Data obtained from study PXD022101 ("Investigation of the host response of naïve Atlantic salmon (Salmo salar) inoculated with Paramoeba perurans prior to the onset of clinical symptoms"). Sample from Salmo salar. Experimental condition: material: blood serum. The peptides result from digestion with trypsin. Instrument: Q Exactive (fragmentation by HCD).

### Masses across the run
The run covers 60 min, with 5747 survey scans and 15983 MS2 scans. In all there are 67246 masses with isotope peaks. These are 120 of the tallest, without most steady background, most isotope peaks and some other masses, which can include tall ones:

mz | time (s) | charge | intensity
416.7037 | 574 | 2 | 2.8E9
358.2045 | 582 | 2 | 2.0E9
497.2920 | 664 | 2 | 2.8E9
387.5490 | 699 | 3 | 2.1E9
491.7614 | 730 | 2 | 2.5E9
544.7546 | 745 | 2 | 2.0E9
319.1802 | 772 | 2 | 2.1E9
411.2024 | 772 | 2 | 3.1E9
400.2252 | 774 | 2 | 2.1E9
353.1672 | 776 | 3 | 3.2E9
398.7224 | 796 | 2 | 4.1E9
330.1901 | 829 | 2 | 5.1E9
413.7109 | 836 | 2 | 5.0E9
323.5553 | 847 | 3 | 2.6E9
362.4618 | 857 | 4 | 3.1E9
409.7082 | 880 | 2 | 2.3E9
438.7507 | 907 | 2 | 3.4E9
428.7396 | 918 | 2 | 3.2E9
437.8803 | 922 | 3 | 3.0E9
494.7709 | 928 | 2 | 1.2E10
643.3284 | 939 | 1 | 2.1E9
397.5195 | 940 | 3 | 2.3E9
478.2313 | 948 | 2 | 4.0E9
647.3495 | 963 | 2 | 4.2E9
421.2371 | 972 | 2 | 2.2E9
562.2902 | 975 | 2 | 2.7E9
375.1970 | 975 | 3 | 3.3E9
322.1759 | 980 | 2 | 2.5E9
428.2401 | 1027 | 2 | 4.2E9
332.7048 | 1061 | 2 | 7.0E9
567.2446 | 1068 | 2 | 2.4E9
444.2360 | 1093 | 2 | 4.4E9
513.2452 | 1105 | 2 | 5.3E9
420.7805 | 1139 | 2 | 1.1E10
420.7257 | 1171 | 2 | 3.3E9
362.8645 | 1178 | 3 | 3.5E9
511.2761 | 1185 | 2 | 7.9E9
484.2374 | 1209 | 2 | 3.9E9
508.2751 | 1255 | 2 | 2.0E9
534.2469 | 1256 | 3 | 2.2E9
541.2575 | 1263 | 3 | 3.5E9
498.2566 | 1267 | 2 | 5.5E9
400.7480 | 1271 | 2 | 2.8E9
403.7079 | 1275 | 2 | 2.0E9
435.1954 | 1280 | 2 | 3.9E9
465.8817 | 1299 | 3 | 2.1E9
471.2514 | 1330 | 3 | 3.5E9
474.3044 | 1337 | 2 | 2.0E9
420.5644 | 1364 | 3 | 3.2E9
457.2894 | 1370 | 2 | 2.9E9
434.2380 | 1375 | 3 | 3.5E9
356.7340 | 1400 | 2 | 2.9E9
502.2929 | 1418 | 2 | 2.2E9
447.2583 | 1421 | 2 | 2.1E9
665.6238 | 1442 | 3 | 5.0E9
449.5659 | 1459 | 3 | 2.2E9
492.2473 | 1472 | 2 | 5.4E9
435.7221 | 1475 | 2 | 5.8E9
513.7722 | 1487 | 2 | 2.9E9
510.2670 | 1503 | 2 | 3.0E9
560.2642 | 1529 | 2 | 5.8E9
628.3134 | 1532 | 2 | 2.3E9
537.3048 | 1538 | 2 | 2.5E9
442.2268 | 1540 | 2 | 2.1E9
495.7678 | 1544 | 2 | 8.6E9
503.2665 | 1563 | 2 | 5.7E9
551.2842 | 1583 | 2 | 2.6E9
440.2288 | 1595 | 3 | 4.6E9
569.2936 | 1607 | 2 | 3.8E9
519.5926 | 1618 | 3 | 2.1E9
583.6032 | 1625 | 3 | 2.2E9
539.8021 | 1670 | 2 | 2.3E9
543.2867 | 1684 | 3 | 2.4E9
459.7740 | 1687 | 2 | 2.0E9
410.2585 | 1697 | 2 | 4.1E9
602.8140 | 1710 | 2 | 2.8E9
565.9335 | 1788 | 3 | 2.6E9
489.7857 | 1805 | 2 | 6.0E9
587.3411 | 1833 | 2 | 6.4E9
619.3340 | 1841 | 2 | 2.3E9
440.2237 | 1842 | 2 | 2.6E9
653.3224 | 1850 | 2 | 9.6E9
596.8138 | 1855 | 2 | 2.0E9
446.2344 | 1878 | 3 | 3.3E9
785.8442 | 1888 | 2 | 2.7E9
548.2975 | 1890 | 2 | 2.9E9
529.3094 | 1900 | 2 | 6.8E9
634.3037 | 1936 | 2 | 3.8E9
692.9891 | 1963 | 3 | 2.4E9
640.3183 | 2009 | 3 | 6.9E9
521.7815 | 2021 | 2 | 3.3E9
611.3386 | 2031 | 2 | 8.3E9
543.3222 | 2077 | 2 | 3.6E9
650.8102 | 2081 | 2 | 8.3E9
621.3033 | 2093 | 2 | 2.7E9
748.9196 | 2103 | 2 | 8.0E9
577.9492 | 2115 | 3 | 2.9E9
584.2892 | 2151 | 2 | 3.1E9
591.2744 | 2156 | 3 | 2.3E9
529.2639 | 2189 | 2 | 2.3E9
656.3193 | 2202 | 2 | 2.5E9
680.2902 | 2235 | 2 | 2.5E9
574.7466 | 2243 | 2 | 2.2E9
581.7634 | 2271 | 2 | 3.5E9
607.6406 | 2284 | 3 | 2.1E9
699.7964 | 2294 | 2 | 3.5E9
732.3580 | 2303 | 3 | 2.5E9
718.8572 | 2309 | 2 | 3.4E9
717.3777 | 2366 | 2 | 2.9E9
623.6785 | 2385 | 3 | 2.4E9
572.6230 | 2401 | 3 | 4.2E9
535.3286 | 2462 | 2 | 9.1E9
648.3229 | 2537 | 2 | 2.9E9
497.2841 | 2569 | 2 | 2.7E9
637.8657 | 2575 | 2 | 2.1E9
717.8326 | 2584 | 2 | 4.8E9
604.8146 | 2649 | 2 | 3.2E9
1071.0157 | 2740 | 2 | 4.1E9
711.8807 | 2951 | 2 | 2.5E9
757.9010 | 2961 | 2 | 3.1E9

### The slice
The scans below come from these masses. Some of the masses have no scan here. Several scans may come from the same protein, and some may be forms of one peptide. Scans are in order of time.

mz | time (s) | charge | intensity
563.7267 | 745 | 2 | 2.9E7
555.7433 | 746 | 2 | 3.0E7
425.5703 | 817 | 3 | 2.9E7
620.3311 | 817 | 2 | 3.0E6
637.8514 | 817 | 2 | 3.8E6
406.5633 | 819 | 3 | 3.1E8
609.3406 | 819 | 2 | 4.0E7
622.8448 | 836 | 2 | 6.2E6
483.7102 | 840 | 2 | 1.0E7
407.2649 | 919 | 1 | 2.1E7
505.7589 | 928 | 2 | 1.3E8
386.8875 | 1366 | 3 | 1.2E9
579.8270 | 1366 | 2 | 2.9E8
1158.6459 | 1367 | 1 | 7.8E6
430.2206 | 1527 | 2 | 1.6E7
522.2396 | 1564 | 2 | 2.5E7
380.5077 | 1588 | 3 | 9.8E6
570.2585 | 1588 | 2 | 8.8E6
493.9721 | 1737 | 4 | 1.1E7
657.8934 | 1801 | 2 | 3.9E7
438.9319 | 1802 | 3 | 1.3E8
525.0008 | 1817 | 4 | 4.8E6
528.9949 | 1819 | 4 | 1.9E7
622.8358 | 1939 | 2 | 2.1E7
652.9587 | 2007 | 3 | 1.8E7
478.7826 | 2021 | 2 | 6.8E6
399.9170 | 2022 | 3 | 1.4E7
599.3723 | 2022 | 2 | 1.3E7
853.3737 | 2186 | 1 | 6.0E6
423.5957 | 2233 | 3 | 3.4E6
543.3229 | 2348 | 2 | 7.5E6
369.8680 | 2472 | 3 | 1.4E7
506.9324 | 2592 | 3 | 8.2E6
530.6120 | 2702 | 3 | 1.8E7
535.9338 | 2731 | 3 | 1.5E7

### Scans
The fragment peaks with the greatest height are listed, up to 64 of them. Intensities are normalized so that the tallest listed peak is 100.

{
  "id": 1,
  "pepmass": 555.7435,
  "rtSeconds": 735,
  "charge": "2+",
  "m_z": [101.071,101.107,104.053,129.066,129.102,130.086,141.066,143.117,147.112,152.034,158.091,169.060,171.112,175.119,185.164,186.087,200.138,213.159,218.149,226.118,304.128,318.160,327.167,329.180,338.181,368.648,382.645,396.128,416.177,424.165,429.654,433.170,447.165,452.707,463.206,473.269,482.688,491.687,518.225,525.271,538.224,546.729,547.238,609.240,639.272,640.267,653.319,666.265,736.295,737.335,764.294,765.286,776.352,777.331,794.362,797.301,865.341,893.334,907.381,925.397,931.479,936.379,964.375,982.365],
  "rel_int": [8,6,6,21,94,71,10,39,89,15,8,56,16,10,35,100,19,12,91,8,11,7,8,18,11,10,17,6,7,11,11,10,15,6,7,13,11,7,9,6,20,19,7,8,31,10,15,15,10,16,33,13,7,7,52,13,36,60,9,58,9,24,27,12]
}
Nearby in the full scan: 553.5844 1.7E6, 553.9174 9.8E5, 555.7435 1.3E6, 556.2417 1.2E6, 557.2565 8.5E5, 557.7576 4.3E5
Call: GQMGPAAEEAK, carrying a sodium ion in place of a proton (+21.982 Da) at an undetermined site
How sure: 0.90
From: Apolipoprotein A-I isoform X1 (LOC100136573, A0A1S3NQ06)
Assignments: immonium Q 101.071, immonium K 101.107, immonium M 104.053, y1-H2O 129.102, y1-NH3 130.086, y1 147.112, a2 158.091, b2-NH3 169.060, b2 186.087, y2-H2O 200.138, y2 218.149, internal-GPA 226.118, y3-H2O 329.180, y9 2+ 463.206, y10-H2O 2+ 518.225, prec-H2O 2+ 546.729, prec-NH3 2+ 547.238, y7 737.335, b8 764.294, y8-H2O 776.352, y8-NH3 777.331, y8 794.362, a9 865.341, b9 893.334, y9-H2O 907.381, y9 925.397, a10 936.379, b10 964.375

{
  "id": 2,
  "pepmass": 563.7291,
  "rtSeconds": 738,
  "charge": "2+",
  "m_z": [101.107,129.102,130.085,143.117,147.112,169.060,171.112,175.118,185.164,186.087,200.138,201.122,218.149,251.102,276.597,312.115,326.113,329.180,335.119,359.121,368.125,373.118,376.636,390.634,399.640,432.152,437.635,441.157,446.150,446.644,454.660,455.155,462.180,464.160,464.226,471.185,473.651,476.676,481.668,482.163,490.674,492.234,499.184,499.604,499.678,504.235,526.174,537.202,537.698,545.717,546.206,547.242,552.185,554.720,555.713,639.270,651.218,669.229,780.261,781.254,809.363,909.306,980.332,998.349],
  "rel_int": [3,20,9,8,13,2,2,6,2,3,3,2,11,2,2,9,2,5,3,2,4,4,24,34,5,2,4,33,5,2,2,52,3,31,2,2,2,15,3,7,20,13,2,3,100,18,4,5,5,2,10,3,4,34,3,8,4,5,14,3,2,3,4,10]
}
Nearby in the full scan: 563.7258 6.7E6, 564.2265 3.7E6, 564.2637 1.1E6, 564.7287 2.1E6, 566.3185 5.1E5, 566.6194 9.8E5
Call: GQMGPAAEEAK with a calcium ion in place of two protons (+37.947 Da); the site is not settled
How sure: 0.35
Alternatives: other (confidence 0.65)
From: Apolipoprotein A-I isoform X1 (LOC100136573, A0A1S3NQ06), if the peptide is right
Assignments: immonium K 101.107, y1-H2O 129.102, y1-NH3 130.085, y1 147.112, b2-NH3 169.060, b2 186.087, y2-H2O 200.138, y2-NH3 201.122, y2 218.149, y3-H2O 329.180, y9-H2O 2+ 462.180, y9 2+ 471.185, prec-H2O 2+ 554.720, b8 780.261, b9 909.306, b10 980.332

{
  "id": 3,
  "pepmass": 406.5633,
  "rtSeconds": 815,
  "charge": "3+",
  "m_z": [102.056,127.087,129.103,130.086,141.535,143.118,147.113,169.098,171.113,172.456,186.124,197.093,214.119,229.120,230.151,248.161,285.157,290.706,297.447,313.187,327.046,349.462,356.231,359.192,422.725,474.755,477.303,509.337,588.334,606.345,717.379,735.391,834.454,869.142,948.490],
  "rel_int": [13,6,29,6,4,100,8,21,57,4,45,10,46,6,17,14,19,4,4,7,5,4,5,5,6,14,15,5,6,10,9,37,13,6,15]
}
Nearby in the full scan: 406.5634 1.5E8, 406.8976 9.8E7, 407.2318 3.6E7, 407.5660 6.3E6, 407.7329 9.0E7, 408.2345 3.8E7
Call: VAVNVEETKTK
How sure: 0.99
From: Apolipoprotein A-I isoform X1 (LOC100136573, A0A1S3NQ06)
Assignments: immonium E 102.056, y1-H2O 129.103, y1-NH3 130.086, a2 143.118, y1 147.113, b2 171.113, internal-VN-CO 186.124, internal-VN 214.119, internal-VE 229.120, y2-H2O 230.151, y2 248.161, internal-AVN 285.157, internal-VNV 313.187, y6-H2O 2+ 359.192, y8 2+ 474.755, y4 477.303, y5-H2O 588.334, y5 606.345, y6-H2O 717.379, y6 735.391, y7 834.454, y8 948.490

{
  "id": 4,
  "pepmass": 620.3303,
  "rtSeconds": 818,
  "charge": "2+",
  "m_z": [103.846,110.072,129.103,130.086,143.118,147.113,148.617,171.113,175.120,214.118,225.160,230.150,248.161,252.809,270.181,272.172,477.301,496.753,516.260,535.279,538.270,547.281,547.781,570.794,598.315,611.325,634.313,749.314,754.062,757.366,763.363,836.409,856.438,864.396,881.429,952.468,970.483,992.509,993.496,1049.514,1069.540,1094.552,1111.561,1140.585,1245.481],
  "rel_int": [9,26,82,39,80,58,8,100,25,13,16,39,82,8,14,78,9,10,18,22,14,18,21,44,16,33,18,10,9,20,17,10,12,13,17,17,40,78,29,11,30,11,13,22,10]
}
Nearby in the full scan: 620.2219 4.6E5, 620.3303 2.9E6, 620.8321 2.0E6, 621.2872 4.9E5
Relative to scan 3, this peptide measures about 21.98 Da heavier. The peaks in common include scan 3's b2, y1, y2 and y4. Shifted by that mass: that scan's y6 to 757.366, y7 to 856.438, y8 to 970.483.
Call: VAVNVEETKTK with a sodium ion in place of a proton (+21.982 Da); the site is not settled
How sure: 0.90
From: Apolipoprotein A-I isoform X1 (LOC100136573, A0A1S3NQ06)
Assignments: y1-H2O 129.103, y1-NH3 130.086, a2 143.118, y1 147.113, b2 171.113, internal-VN 214.118, y2-H2O 230.150, y2 248.161, b3 270.181, y4 477.301, b9 2+ 496.753, y9 2+ 535.279, b10-H2O 2+ 538.270, b10 2+ 547.281, b10 2+ iso1 547.781, y10 2+ 570.794, prec-H2O 2+ 611.325, b6 634.313, y6 757.366, b7 763.363, a8 836.409, y7 856.438, b8 864.396, y8-H2O 952.468, y8 970.483, b9 992.509, y9 1069.540, y10 1140.585

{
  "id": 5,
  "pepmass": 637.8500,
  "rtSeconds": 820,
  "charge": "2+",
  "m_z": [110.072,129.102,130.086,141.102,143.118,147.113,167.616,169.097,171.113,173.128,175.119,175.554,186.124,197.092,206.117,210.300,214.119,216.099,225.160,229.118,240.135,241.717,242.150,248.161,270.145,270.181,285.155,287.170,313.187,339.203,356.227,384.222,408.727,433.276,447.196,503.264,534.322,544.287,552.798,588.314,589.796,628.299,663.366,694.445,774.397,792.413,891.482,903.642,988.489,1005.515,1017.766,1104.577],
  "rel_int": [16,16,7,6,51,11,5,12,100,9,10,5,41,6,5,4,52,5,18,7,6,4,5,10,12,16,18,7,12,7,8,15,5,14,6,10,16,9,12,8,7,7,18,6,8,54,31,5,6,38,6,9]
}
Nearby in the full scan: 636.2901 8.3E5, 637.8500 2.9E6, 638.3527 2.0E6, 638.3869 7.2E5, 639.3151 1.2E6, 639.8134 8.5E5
Against scan 3, this peptide measures about 57.02 Da heavier. Recurring here: that scan's b2, y1 and y2. Shifted by that mass: that scan's y4 to 534.322, y5 to 663.366, y6 to 792.413, y7 to 891.482, y8 to 1005.515.
Call: VAVNVEETK(+57.02)TK
How sure: 0.90
From: Apolipoprotein A-I isoform X1 (LOC100136573, A0A1S3NQ06)
Assignments: y1-H2O 129.102, y1-NH3 130.086, a2 143.118, y1 147.113, b2 171.113, internal-VN-CO 186.124, internal-VN 214.119, internal-VE 229.118, y2 248.161, b3 270.181, internal-AVN 285.155, internal-TK(+57.02) 287.170, internal-VNV 313.187, a4 356.227, b4 384.222, y3 433.276, y8 2+ 503.264, y4 534.322, y9-NH3 2+ 544.287, y9 2+ 552.798, y10 2+ 588.314, y5 663.366, y6-H2O 774.397, y6 792.413, y7 891.482, y8-NH3 988.489, y8 1005.515, y9 1104.577

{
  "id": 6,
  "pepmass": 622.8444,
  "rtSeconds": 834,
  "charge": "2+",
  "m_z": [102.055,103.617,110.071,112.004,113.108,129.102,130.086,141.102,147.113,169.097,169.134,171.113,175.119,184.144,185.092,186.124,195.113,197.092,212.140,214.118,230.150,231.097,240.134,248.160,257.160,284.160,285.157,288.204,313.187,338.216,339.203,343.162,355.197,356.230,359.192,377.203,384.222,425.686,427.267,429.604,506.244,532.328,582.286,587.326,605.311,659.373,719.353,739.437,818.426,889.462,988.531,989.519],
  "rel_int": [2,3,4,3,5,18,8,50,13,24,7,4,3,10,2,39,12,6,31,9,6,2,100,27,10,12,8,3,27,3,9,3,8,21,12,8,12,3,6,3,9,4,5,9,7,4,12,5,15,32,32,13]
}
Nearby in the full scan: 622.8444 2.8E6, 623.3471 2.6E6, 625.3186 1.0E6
Call: AK(+57.02)VAVNVEETK
How sure: 0.70
Alternatives: other (confidence 0.30)
From: Apolipoprotein A-I isoform X1 (LOC100136573, A0A1S3NQ06), if the peptide is right
Assignments: immonium E 102.055, y1-H2O 129.102, y1-NH3 130.086, y1 147.113, internal-VA 171.113, internal-VN-CO 186.124, internal-VN 214.118, y2-H2O 230.150, internal-ET 231.097, b2-NH3 240.134, y2 248.160, b2 257.160, internal-AVN 285.157, internal-VNV 313.187, b3-H2O 338.216, b3-NH3 339.203, internal-NVE 343.162, b3 356.230, y3-H2O 359.192, y3 377.203, internal-VAVN 384.222, b4 427.267, y4 506.244, y10 2+ 587.326, y5 605.311, y6 719.353, b7 739.437, y7 818.426, y8 889.462, y9 988.531

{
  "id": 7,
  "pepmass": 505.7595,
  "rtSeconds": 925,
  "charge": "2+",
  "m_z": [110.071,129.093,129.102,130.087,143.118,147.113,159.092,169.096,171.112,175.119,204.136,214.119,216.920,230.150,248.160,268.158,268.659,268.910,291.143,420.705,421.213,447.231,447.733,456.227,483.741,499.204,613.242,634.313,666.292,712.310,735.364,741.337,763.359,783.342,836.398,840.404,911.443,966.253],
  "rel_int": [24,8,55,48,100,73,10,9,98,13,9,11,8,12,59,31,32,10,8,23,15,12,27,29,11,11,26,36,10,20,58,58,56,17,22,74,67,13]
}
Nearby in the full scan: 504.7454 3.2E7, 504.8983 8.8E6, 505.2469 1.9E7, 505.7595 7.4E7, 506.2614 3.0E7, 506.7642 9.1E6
Compared with scan 4, this peptide measures about 229.14 Da lighter. The peaks in common include scan 4's b2, b6, b7, y1 and y2. Moved by the same mass, divided by the ion's charge: scan 4's y8 to 741.337 (y6 here), y9 to 840.404 (y7 here), y9 2+ to 420.705 (y7 2+ here), y10 to 911.443 (y8 here), y10 2+ to 456.227 (y8 2+ here).
Call: VAVNVEETK plus a sodium ion in place of a proton (+21.982 Da), site not determined
How sure: 0.90
From: Apolipoprotein A-I isoform X1 (LOC100136573, A0A1S3NQ06)
Assignments: y1-H2O 129.102, y1-NH3 130.087, a2 143.118, y1 147.113, b2 171.112, internal-VN 214.119, y2-H2O 230.150, y2 248.160, y7 2+ 420.705, y8 2+ 456.227, b6 634.313, a7 735.364, y6 741.337, b7 763.359, y7 840.404, y8 911.443

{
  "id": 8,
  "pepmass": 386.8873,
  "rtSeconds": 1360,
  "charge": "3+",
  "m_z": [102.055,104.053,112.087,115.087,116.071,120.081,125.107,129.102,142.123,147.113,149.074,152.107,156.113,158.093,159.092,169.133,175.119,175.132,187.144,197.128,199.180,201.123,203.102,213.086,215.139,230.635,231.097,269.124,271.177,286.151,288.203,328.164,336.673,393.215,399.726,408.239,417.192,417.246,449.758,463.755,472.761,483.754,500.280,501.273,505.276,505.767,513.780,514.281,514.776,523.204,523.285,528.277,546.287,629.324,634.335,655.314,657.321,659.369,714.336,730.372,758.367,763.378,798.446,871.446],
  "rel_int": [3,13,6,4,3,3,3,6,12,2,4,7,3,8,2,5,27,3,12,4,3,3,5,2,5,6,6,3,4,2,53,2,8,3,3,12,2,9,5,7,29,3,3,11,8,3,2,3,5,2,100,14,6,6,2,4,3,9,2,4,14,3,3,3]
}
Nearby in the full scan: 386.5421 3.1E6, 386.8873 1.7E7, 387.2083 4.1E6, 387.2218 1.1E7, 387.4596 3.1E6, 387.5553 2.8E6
Call: LTERLEELR
How sure: 0.99
From: Apolipoprotein A-I isoform X1 (LOC100136573, A0A1S3NQ06)
Assignments: immonium E 102.055, immonium R-NH3 112.087, y1-NH3 158.093, y1 175.119, a2 187.144, b2-H2O 197.128, internal-TE-CO 203.102, internal-TE-H2O 213.086, b2 215.139, internal-TE 231.097, y2-NH3 271.177, internal-ER 286.151, y2 288.203, y6-NH3 2+ 399.726, y6 2+ 408.239, y3 417.246, y7-H2O 2+ 463.755, y7 2+ 472.761, b4 500.280, y8-H2O 2+ 514.281, y8-NH3 2+ 514.776, y8 2+ 523.285, y4-H2O 528.277, y4 546.287, y5 659.369, y6-NH3 798.446, b7 871.446

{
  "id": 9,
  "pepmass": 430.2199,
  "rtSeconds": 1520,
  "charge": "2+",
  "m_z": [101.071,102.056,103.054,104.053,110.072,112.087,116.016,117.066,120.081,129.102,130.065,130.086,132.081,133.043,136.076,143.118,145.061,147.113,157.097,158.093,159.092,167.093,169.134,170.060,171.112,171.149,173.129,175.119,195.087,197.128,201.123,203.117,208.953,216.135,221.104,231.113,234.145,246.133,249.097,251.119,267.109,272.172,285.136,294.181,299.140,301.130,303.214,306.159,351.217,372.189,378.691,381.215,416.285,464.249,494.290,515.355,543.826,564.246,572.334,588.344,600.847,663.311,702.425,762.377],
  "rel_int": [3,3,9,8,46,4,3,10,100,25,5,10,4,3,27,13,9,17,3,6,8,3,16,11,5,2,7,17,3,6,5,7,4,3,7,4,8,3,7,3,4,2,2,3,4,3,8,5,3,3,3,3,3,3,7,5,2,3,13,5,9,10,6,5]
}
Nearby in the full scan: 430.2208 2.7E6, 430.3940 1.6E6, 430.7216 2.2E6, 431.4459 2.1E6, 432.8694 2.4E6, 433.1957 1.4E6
Call: PVVEEMR
How sure: 0.75
Alternatives: other (confidence 0.25)
From: Apolipoprotein A-I isoform X1 (LOC100136573, A0A1S3NQ06), if the peptide is right
Assignments: immonium E 102.056, immonium M 104.053, immonium R-NH3 112.087, y1-NH3 158.093, a2 169.134, y1 175.119, b2 197.128, y2 306.159, y4 564.246, y5 663.311, y6 762.377

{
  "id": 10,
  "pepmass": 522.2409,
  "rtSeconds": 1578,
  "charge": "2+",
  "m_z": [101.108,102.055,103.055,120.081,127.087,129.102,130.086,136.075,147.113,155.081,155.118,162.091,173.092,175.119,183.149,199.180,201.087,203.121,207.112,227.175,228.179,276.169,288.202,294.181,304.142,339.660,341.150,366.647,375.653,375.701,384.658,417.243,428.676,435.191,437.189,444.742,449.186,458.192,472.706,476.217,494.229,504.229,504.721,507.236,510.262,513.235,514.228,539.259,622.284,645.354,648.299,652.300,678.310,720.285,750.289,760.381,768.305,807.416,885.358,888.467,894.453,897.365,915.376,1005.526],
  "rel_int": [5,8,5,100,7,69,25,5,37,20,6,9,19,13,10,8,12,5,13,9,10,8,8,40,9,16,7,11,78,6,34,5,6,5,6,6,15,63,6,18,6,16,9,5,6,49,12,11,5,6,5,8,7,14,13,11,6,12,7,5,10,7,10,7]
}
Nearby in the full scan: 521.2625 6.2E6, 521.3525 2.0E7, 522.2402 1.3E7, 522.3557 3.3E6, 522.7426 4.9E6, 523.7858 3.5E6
Call: VAPLSEDFK + a calcium ion in place of two protons (+37.947 Da) (site open)
How sure: 0.90
From: Apolipoprotein A-I isoform X1 (LOC100136573, A0A1S3NQ06)
Assignments: immonium K 101.108, immonium F 120.081, y1-H2O 129.102, y1-NH3 130.086, y1 147.113, y2-H2O 276.169, y2 294.181, y7-NH3 2+ 428.676, y7 2+ 437.189, y8 2+ 472.706, prec-H2O 2+ 513.235, b7 750.289, b8 897.365

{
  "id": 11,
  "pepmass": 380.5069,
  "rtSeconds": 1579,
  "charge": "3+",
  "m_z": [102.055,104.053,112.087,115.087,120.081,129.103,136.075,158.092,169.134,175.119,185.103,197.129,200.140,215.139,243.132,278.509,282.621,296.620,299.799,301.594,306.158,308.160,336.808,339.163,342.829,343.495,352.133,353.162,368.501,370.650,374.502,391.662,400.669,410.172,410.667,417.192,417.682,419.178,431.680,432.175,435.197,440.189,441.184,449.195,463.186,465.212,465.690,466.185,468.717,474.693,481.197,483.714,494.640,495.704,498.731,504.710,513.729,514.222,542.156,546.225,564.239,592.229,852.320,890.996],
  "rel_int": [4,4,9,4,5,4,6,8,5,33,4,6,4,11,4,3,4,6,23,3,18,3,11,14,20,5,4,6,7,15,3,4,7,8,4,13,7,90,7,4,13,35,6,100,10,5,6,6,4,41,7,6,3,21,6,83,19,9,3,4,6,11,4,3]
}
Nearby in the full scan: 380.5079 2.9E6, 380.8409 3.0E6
Call: IEPVVEEMR with a calcium ion in place of two protons (+37.947 Da) (unlocalised)
How sure: 0.90
From: Apolipoprotein A-I isoform X1 (LOC100136573, A0A1S3NQ06)
Assignments: immonium E 102.055, immonium M 104.053, immonium R-NH3 112.087, y1-NH3 158.092, internal-PV-CO 169.134, y1 175.119, internal-PV 197.129, a2 215.139, b2 243.132, y7 3+ 299.799, y4 2+ 301.594, y2 306.158, prec-H2O 3+ 374.502, y6-H2O 2+ 391.662, y6 2+ 400.669, y3-H2O 417.192, y3 435.197, y7-H2O 2+ 440.189, y7 2+ 449.195, internal-PVVE(+37.95) 463.186, y8-H2O 2+ 504.710, internal-PVVE(+37.95)E 592.229

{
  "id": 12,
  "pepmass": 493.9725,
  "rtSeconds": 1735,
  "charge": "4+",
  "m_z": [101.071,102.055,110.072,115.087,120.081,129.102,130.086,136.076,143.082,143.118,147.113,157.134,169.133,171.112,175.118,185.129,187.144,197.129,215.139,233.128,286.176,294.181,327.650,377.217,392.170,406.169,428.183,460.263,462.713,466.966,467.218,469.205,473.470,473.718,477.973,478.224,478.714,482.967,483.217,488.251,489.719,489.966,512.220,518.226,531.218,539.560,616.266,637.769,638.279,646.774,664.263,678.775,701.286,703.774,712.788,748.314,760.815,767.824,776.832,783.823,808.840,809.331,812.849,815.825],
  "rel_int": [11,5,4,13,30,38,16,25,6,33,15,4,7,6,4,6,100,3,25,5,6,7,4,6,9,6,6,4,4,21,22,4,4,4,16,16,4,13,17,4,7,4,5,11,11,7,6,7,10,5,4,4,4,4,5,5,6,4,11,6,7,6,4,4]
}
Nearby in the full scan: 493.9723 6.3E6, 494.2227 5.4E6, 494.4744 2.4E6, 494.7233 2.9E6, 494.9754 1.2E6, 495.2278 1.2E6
Call: TLAAPYAEEYKEQM(+15.99)FK, carrying a calcium ion in place of two protons (+37.947 Da) at an undetermined site
How sure: 0.40
Alternatives: other (confidence 0.60)
From: Apolipoprotein A-I isoform X1 (LOC100136573, A0A1S3NQ06), if the peptide is right
Assignments: immonium Q 101.071, immonium E 102.055, immonium F 120.081, y1-H2O 129.102, y1-NH3 130.086, immonium Y 136.076, y1 147.113, a2 187.144, b2-H2O 197.129, b2 215.139, b3 286.176, y2 294.181, y3-CH4SO 377.217, prec-CH4SO 4+ 477.973, prec-CH4SO 4+ iso1 478.224, prec-NH3 4+ 489.719, prec-NH3 4+ iso1 489.966, y12 3+ 539.560, b11 2+ 638.279, y10-CH4SO 2+ 646.774, y10 2+ 678.775, y12-CH4SO 2+ 776.832, y12 2+ 808.840

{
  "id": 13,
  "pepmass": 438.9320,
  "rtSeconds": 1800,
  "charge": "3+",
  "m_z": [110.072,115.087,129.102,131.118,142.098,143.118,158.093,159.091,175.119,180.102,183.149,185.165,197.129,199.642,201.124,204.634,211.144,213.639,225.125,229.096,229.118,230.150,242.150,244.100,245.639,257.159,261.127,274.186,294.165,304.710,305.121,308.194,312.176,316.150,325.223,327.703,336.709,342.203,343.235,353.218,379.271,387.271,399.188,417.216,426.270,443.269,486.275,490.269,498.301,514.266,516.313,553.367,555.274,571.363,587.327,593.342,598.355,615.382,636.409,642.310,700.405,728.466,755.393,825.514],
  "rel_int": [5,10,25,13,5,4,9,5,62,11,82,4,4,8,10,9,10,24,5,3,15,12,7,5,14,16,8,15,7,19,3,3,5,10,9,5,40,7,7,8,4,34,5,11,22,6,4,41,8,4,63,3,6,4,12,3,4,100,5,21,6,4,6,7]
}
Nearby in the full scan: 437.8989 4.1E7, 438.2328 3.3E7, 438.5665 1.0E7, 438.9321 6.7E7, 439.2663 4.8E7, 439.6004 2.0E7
Call: TKLM(+15.99)PIVEIVR
How sure: 0.99
From: Apolipoprotein A-I isoform X1 (LOC100136573, A0A1S3NQ06)
Assignments: y1-NH3 158.093, y1 175.119, internal-PI-CO 183.149, internal-VE-CO 201.124, internal-PI 211.144, internal-VE 229.118, b2 230.150, b4 2+ 245.639, y2-NH3 257.159, internal-LM(+15.99) 261.127, y2 274.186, b5 2+ 294.165, y5 2+ 308.194, b3-H2O 325.223, internal-IVE 342.203, b3 343.235, y3 387.271, b4-CH4SO 426.270, internal-KLM(+15.99)P 486.275, b4 490.269, y4-H2O 498.301, y4 516.313, b5 587.327, y5-NH3 598.355, y5 615.382, b6-CH4SO 636.409, b6 700.405, y6 728.466, y7 825.514

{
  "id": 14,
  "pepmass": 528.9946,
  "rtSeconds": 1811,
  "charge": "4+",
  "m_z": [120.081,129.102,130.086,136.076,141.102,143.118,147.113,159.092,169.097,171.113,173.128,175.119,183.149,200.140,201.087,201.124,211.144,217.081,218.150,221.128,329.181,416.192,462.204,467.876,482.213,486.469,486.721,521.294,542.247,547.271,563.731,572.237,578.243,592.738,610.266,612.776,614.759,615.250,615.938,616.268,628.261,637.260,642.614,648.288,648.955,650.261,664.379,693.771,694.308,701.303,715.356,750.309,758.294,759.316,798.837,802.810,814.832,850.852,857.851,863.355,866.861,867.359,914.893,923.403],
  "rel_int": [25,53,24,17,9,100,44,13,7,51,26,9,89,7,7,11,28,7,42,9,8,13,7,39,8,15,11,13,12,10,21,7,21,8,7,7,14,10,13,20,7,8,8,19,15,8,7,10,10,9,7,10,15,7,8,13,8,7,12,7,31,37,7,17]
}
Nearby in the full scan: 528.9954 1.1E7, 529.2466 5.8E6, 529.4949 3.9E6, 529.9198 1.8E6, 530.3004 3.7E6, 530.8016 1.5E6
Call: no reliable match

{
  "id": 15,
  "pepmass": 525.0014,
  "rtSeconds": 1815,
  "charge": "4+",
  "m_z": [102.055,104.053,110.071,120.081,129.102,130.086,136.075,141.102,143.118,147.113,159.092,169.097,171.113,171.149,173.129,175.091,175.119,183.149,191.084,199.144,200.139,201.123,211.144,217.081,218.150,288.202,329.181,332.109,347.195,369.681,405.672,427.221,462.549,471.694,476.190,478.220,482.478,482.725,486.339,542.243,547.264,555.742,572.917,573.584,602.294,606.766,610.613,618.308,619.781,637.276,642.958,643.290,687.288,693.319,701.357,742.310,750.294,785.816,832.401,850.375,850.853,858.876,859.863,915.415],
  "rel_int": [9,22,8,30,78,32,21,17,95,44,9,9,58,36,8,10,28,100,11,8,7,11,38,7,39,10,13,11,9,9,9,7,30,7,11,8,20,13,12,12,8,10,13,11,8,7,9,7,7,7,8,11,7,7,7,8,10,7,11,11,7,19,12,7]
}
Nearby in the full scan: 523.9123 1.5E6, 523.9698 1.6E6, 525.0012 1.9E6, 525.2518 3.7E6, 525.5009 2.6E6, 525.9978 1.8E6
Call: no confident match

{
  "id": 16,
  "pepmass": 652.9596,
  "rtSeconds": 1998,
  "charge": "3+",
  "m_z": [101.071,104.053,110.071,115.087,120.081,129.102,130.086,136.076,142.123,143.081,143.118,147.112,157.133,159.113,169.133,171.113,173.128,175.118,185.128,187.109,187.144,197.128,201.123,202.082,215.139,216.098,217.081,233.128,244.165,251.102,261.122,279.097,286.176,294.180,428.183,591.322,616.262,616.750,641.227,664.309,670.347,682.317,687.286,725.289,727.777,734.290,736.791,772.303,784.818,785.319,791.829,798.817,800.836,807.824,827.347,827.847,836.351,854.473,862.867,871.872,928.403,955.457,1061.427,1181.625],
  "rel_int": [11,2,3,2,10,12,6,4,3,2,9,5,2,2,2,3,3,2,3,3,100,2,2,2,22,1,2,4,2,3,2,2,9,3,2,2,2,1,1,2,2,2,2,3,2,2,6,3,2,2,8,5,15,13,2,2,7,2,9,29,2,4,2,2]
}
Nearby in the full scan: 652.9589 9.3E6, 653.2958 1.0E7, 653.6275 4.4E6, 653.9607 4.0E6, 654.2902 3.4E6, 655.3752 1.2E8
Call: TLAAPYAEEYKEQMFK plus a calcium ion in place of two protons (+37.947 Da), site not determined
How sure: 0.40
Alternatives: other (confidence 0.60)
From: Apolipoprotein A-I isoform X1 (LOC100136573, A0A1S3NQ06), if the peptide is right
Assignments: immonium Q 101.071, immonium M 104.053, internal-AA-CO 115.087, immonium F 120.081, y1-H2O 129.102, y1-NH3 130.086, immonium Y 136.076, internal-AA 143.081, y1 147.112, internal-LA-CO 157.133, internal-LA 185.128, a2 187.144, b2-H2O 197.128, b2 215.139, internal-PY-CO 233.128, internal-PY 261.122, b3 286.176, y2 294.180, y5-H2O 664.309, b7-H2O 670.347, y5 682.317, y12-H2O 2+ 791.829, y12 2+ 800.836, y13-H2O 2+ 827.347, y13-NH3 2+ 827.847, y13 2+ 836.351, y14-H2O 2+ 862.867, y14 2+ 871.872

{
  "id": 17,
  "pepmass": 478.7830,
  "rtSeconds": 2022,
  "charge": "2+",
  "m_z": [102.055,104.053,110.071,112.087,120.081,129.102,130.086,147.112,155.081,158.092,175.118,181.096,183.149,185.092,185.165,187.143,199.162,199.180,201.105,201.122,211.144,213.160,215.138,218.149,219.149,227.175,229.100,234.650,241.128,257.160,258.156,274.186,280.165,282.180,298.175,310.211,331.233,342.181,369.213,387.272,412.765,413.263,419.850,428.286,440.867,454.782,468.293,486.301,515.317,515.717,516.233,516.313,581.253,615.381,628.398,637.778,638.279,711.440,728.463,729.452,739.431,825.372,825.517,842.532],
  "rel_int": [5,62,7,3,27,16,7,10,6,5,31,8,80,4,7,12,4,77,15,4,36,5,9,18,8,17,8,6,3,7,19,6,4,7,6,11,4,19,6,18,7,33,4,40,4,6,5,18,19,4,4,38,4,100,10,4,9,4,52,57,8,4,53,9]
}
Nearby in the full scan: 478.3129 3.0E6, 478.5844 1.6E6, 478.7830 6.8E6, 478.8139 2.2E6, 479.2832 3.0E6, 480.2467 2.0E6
Relative to scan 13, this peptide measures about 358.22 Da lighter. The peaks in common include scan 13's y1, y2, y3, y4, y5, y6 and y7. Shifted by that mass: scan 13's b5 to 229.100 (b2 here), b6 to 342.181 (b3 here).
Call: MPIVEIVR
How sure: 0.99
From: Apolipoprotein A-I isoform X1 (LOC100136573, A0A1S3NQ06)
Assignments: immonium E 102.055, immonium M 104.053, immonium R-NH3 112.087, y1-NH3 158.092, y1 175.118, internal-PI-CO 183.149, internal-IV-CO 185.165, a2 201.105, internal-PI 211.144, internal-IV 213.160, b2 229.100, y2-NH3 257.160, y2 274.186, internal-PIV 310.211, b3 342.181, y3 387.272, y7 2+ 413.263, y4 516.313, y5 615.381, y6-NH3 711.440, y6 728.463, y7 825.517

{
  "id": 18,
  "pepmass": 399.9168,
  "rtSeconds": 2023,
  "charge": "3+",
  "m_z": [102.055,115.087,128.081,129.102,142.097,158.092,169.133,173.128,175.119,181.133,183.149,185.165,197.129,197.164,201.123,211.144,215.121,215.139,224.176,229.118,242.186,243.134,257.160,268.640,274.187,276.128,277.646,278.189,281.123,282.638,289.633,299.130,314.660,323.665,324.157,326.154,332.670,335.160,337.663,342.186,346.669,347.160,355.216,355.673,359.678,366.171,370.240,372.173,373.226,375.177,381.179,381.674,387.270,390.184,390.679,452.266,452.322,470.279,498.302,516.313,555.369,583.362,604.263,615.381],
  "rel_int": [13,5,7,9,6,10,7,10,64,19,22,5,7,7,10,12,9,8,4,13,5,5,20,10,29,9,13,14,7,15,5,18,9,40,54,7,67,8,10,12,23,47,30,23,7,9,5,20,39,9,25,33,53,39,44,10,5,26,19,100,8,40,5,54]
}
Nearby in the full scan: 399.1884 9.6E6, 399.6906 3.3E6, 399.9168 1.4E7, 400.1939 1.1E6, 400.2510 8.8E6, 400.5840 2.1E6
Compared with scan 17, this peptide measures about 241.18 Da heavier. The two peak together, so the shorter may have broken off the longer in the ion source. The peaks in common include scan 17's y1, y2, y3, y4 and y5. Shifted by that mass: that scan's b2 to 470.279 (b4 here), b3 to 583.362 (b5 here).
Call: KLMPIVEIVR
How sure: 0.99
From: Apolipoprotein A-I isoform X1 (LOC100136573, A0A1S3NQ06)
Assignments: immonium E 102.055, y1-NH3 158.092, y1 175.119, b2-H2O 224.176, b2 242.186, y2-NH3 257.160, y2 274.187, internal-LMP 342.186, b3-H2O 355.216, y3-NH3 370.240, b3 373.226, y3 387.270, b4-H2O 452.266, b4 470.279, y4-H2O 498.302, y4 516.313, a5 555.369, b5 583.362, y5 615.381

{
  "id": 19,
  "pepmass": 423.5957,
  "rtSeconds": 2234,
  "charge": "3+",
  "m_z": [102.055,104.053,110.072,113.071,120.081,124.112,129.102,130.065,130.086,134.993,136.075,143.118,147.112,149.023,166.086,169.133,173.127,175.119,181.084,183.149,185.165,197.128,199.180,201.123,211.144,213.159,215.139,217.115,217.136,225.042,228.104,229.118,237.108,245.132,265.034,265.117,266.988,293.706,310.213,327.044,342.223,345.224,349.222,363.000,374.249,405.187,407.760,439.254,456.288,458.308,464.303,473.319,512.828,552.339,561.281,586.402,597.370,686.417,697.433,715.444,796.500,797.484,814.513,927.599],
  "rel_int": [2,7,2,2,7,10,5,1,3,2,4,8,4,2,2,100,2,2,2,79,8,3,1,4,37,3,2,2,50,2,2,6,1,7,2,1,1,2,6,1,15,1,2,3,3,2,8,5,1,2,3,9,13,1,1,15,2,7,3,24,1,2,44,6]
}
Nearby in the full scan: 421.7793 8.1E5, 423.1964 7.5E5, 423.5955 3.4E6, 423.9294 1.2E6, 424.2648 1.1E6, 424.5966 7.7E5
Call: LMPIVEIVRAK
How sure: 0.99
From: Apolipoprotein A-I isoform X1 (LOC100136573, A0A1S3NQ06)
Assignments: immonium E 102.055, immonium M 104.053, y1-H2O 129.102, y1-NH3 130.086, y1 147.112, y2-NH3 201.123, a2 217.136, b2 245.132, y5 2+ 293.706, internal-PIV 310.213, y9 3+ 342.223, y6-H2O 2+ 349.222, y3 374.249, y7 2+ 407.760, internal-PIVE 439.254, y4-NH3 456.288, y8 2+ 464.303, y4 473.319, y9 2+ 512.828, internal-PIVEI 552.339, y5 586.402, y6-H2O 697.433, y6 715.444, y7-H2O 796.500, y7-NH3 797.484, y7 814.513, y8 927.599

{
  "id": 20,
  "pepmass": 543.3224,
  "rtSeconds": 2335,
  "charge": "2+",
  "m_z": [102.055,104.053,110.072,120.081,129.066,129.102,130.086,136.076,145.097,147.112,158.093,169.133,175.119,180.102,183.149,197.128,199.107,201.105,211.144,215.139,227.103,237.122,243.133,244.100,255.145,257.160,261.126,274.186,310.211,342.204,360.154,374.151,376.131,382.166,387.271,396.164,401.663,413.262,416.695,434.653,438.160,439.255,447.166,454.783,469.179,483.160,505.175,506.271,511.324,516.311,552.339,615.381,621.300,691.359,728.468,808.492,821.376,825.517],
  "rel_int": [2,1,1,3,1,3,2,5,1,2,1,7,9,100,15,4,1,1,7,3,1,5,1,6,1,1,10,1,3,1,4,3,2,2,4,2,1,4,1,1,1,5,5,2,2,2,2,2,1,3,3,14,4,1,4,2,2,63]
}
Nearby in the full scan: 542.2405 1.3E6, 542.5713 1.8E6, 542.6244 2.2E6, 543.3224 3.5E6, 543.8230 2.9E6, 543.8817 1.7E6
Compared with scan 13, the neutral mass is about 229.14 Da lighter. Recurring here: scan 13's y1, y2, y3, y4, y5, y6 and y7. Moved by the same mass: scan 13's b4 to 261.126 (b2 here).
Call: LM(+15.99)PIVEIVR
How sure: 0.99
From: Apolipoprotein A-I isoform X1 (LOC100136573, A0A1S3NQ06)
Assignments: immonium E 102.055, immonium M 104.053, y1-NH3 158.093, y1 175.119, b2-CH4SO 197.128, y2-NH3 257.160, b2 261.126, y2 274.186, internal-PIV 310.211, internal-IVE 342.204, y3 387.271, y7 2+ 413.262, internal-PIVE 439.255, prec-CH4SO 2+ 511.324, y4 516.311, internal-PIVEI 552.339, y5 615.381, y6 728.468, y7-NH3 808.492, y7 825.517

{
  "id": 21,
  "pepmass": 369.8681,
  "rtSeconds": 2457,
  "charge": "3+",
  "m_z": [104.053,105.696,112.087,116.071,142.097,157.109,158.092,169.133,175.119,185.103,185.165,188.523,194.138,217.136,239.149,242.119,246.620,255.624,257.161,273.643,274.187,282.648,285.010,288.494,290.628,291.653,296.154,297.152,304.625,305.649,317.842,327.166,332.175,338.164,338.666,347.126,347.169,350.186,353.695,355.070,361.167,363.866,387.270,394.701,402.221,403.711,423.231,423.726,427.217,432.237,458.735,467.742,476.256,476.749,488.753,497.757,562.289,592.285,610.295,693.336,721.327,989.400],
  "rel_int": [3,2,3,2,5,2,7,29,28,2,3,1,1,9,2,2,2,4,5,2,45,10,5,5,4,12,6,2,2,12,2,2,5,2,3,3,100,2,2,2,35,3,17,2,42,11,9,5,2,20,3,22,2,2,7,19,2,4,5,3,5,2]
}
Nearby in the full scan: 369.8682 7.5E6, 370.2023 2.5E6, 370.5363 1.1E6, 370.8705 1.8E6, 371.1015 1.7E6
Against scan 20, the neutral mass is about 21.95 Da heavier. Shared peaks include that scan's y1, y2 and y3.
Call: LMPIVEIVR and a calcium ion in place of two protons (+37.947 Da), position not fixed by the fragments
How sure: 0.90
From: Apolipoprotein A-I isoform X1 (LOC100136573, A0A1S3NQ06)
Assignments: immonium M 104.053, immonium R-NH3 112.087, y1-H2O 157.109, y1-NH3 158.092, y1 175.119, y3 2+ 194.138, a2 217.136, y2-NH3 257.161, y2 274.187, y7 3+ 288.494, y5 2+ 327.166, y8 3+ 332.175, prec-H2O 3+ 363.866, y3 387.270, y7-H2O 2+ 423.231, y7-NH3 2+ 423.726, y7 2+ 432.237, y8-H2O 2+ 488.753, y8 2+ 497.757, a6 693.336, b6 721.327

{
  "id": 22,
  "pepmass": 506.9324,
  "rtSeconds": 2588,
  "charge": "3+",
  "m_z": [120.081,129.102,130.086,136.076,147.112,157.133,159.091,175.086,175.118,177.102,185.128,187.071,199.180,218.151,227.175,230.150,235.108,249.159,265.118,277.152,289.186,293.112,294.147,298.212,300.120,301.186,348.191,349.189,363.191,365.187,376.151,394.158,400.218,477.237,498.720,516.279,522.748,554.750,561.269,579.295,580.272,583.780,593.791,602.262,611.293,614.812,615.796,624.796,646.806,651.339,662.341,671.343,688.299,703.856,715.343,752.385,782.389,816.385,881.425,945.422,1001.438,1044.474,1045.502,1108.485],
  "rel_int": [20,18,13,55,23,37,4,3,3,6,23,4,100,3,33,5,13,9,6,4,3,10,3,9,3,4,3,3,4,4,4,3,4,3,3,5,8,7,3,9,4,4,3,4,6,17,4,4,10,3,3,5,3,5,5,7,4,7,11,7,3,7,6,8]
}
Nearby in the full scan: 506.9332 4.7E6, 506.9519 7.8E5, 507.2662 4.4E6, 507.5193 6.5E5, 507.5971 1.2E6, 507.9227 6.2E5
Call: no confident match

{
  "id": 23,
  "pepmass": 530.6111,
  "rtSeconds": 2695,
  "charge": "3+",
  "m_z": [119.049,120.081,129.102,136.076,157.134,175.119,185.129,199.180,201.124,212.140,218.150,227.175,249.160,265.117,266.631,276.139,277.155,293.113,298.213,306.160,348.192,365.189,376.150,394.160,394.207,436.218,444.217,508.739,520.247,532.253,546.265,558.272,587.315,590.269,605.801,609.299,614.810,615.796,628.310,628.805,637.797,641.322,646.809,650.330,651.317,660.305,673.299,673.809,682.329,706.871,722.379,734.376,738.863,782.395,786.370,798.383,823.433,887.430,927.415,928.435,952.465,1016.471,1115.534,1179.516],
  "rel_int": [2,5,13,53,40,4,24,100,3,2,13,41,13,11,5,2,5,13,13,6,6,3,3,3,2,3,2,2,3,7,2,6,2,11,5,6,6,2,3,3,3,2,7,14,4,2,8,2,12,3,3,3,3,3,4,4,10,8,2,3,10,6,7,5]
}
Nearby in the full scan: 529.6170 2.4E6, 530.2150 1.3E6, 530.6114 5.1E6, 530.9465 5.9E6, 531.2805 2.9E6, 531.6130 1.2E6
Call: none found

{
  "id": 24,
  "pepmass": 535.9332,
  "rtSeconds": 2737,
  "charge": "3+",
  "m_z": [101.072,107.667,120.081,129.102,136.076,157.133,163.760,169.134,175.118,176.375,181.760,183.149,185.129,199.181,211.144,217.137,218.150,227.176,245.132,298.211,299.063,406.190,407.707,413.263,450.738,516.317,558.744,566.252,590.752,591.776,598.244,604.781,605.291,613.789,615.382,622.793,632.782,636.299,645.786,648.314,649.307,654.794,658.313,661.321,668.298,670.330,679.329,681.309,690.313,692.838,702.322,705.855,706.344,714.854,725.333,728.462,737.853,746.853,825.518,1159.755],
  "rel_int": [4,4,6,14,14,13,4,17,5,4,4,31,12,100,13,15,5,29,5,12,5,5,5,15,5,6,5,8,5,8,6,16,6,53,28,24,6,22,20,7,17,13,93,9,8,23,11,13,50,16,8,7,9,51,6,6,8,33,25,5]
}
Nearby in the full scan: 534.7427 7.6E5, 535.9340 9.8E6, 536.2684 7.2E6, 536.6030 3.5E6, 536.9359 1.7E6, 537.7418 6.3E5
Call: LLALYETISQAM(+15.99)KA plus a calcium ion in place of two protons (+37.947 Da), site not determined
How sure: 0.30
Alternatives: other (confidence 0.70)
From: Apolipoprotein A-I isoform X1 (LOC100136573, A0A1S3NQ06), if the peptide is right
Assignments: immonium Q 101.072, immonium Y 136.076, a2 199.181, y2 218.150, b2 227.176, b3 298.211, y11-CH4SO 2+ 622.793, y11-H2O 2+ 645.786, y11 2+ 654.794, y12-CH4SO 2+ 658.313, y12-H2O 2+ 681.309, y12 2+ 690.313, y13-CH4SO 2+ 714.854, y13-H2O 2+ 737.853, y13 2+ 746.853

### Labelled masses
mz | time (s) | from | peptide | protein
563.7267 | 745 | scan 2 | GQMGPAAEEAK and a calcium ion in place of two protons (+37.947 Da), position not fixed by the fragments (only a guess) | Apolipoprotein A-I isoform X1 (A0A1S3NQ06), if the peptide is right
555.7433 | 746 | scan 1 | GQMGPAAEEAK plus a sodium ion in place of a proton (+21.982 Da), site not determined | Apolipoprotein A-I isoform X1 (A0A1S3NQ06)
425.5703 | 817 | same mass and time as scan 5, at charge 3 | VAVNVEETK(+57.02)TK | Apolipoprotein A-I isoform X1 (A0A1S3NQ06)
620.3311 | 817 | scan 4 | VAVNVEETKTK with a sodium ion in place of a proton (+21.982 Da); the site is not settled | Apolipoprotein A-I isoform X1 (A0A1S3NQ06)
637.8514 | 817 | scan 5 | VAVNVEETK(+57.02)TK | Apolipoprotein A-I isoform X1 (A0A1S3NQ06)
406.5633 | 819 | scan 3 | VAVNVEETKTK | Apolipoprotein A-I isoform X1 (A0A1S3NQ06)
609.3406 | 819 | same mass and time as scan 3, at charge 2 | VAVNVEETKTK | Apolipoprotein A-I isoform X1 (A0A1S3NQ06)
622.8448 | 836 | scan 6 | AK(+57.02)VAVNVEETK (uncertain) | Apolipoprotein A-I isoform X1 (A0A1S3NQ06), if the peptide is right
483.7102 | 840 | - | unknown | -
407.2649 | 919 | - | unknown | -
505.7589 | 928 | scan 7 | VAVNVEETK and a sodium ion in place of a proton (+21.982 Da), position not fixed by the fragments | Apolipoprotein A-I isoform X1 (A0A1S3NQ06)
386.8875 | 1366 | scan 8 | LTERLEELR | Apolipoprotein A-I isoform X1 (A0A1S3NQ06)
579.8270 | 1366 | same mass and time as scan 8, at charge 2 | LTERLEELR | Apolipoprotein A-I isoform X1 (A0A1S3NQ06)
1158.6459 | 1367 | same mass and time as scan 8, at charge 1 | LTERLEELR | Apolipoprotein A-I isoform X1 (A0A1S3NQ06)
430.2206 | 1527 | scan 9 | PVVEEMR (uncertain) | Apolipoprotein A-I isoform X1 (A0A1S3NQ06), if the peptide is right
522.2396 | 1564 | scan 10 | VAPLSEDFK and a calcium ion in place of two protons (+37.947 Da), position not fixed by the fragments | Apolipoprotein A-I isoform X1 (A0A1S3NQ06)
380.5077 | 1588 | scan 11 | IEPVVEEMR with a calcium ion in place of two protons (+37.947 Da) (unlocalised) | Apolipoprotein A-I isoform X1 (A0A1S3NQ06)
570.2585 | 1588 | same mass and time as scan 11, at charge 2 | IEPVVEEMR plus a calcium ion in place of two protons (+37.947 Da), site not determined | Apolipoprotein A-I isoform X1 (A0A1S3NQ06)
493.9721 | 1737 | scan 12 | TLAAPYAEEYKEQM(+15.99)FK with a calcium ion in place of two protons (+37.947 Da); the site is not settled (only a guess) | Apolipoprotein A-I isoform X1 (A0A1S3NQ06), if the peptide is right
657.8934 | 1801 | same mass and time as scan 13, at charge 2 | TKLM(+15.99)PIVEIVR | Apolipoprotein A-I isoform X1 (A0A1S3NQ06)
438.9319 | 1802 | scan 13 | TKLM(+15.99)PIVEIVR | Apolipoprotein A-I isoform X1 (A0A1S3NQ06)
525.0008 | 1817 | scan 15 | unknown | -
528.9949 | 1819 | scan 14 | unknown | -
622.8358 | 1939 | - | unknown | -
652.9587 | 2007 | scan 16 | TLAAPYAEEYKEQMFK plus a calcium ion in place of two protons (+37.947 Da), site not determined (only a guess) | Apolipoprotein A-I isoform X1 (A0A1S3NQ06), if the peptide is right
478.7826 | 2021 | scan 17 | MPIVEIVR | Apolipoprotein A-I isoform X1 (A0A1S3NQ06)
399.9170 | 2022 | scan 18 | KLMPIVEIVR | Apolipoprotein A-I isoform X1 (A0A1S3NQ06)
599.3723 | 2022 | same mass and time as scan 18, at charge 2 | KLMPIVEIVR | Apolipoprotein A-I isoform X1 (A0A1S3NQ06)
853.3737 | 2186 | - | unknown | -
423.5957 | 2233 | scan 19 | LMPIVEIVRAK | Apolipoprotein A-I isoform X1 (A0A1S3NQ06)
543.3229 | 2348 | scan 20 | LM(+15.99)PIVEIVR | Apolipoprotein A-I isoform X1 (A0A1S3NQ06)
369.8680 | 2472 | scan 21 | LMPIVEIVR and a calcium ion in place of two protons (+37.947 Da), position not fixed by the fragments | Apolipoprotein A-I isoform X1 (A0A1S3NQ06)
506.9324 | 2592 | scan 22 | unknown | -
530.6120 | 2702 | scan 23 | unknown | -
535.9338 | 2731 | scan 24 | LLALYETISQAM(+15.99)KA with a calcium ion in place of two protons (+37.947 Da); the site is not settled (only a guess) | Apolipoprotein A-I isoform X1 (A0A1S3NQ06), if the peptide is right

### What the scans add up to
- Scans 1, 3, 4, 5, 7, 8, 10, 11, 13, 17, 18, 19, 20 and 21: 11 peptides of Apolipoprotein A-I isoform X1 (LOC100136573, A0A1S3NQ06). These scans cover residues 161-169, 172-202 and 227-246 of its 262 residues. Scans 2, 6, 9, 12, 16 and 24 may belong here too.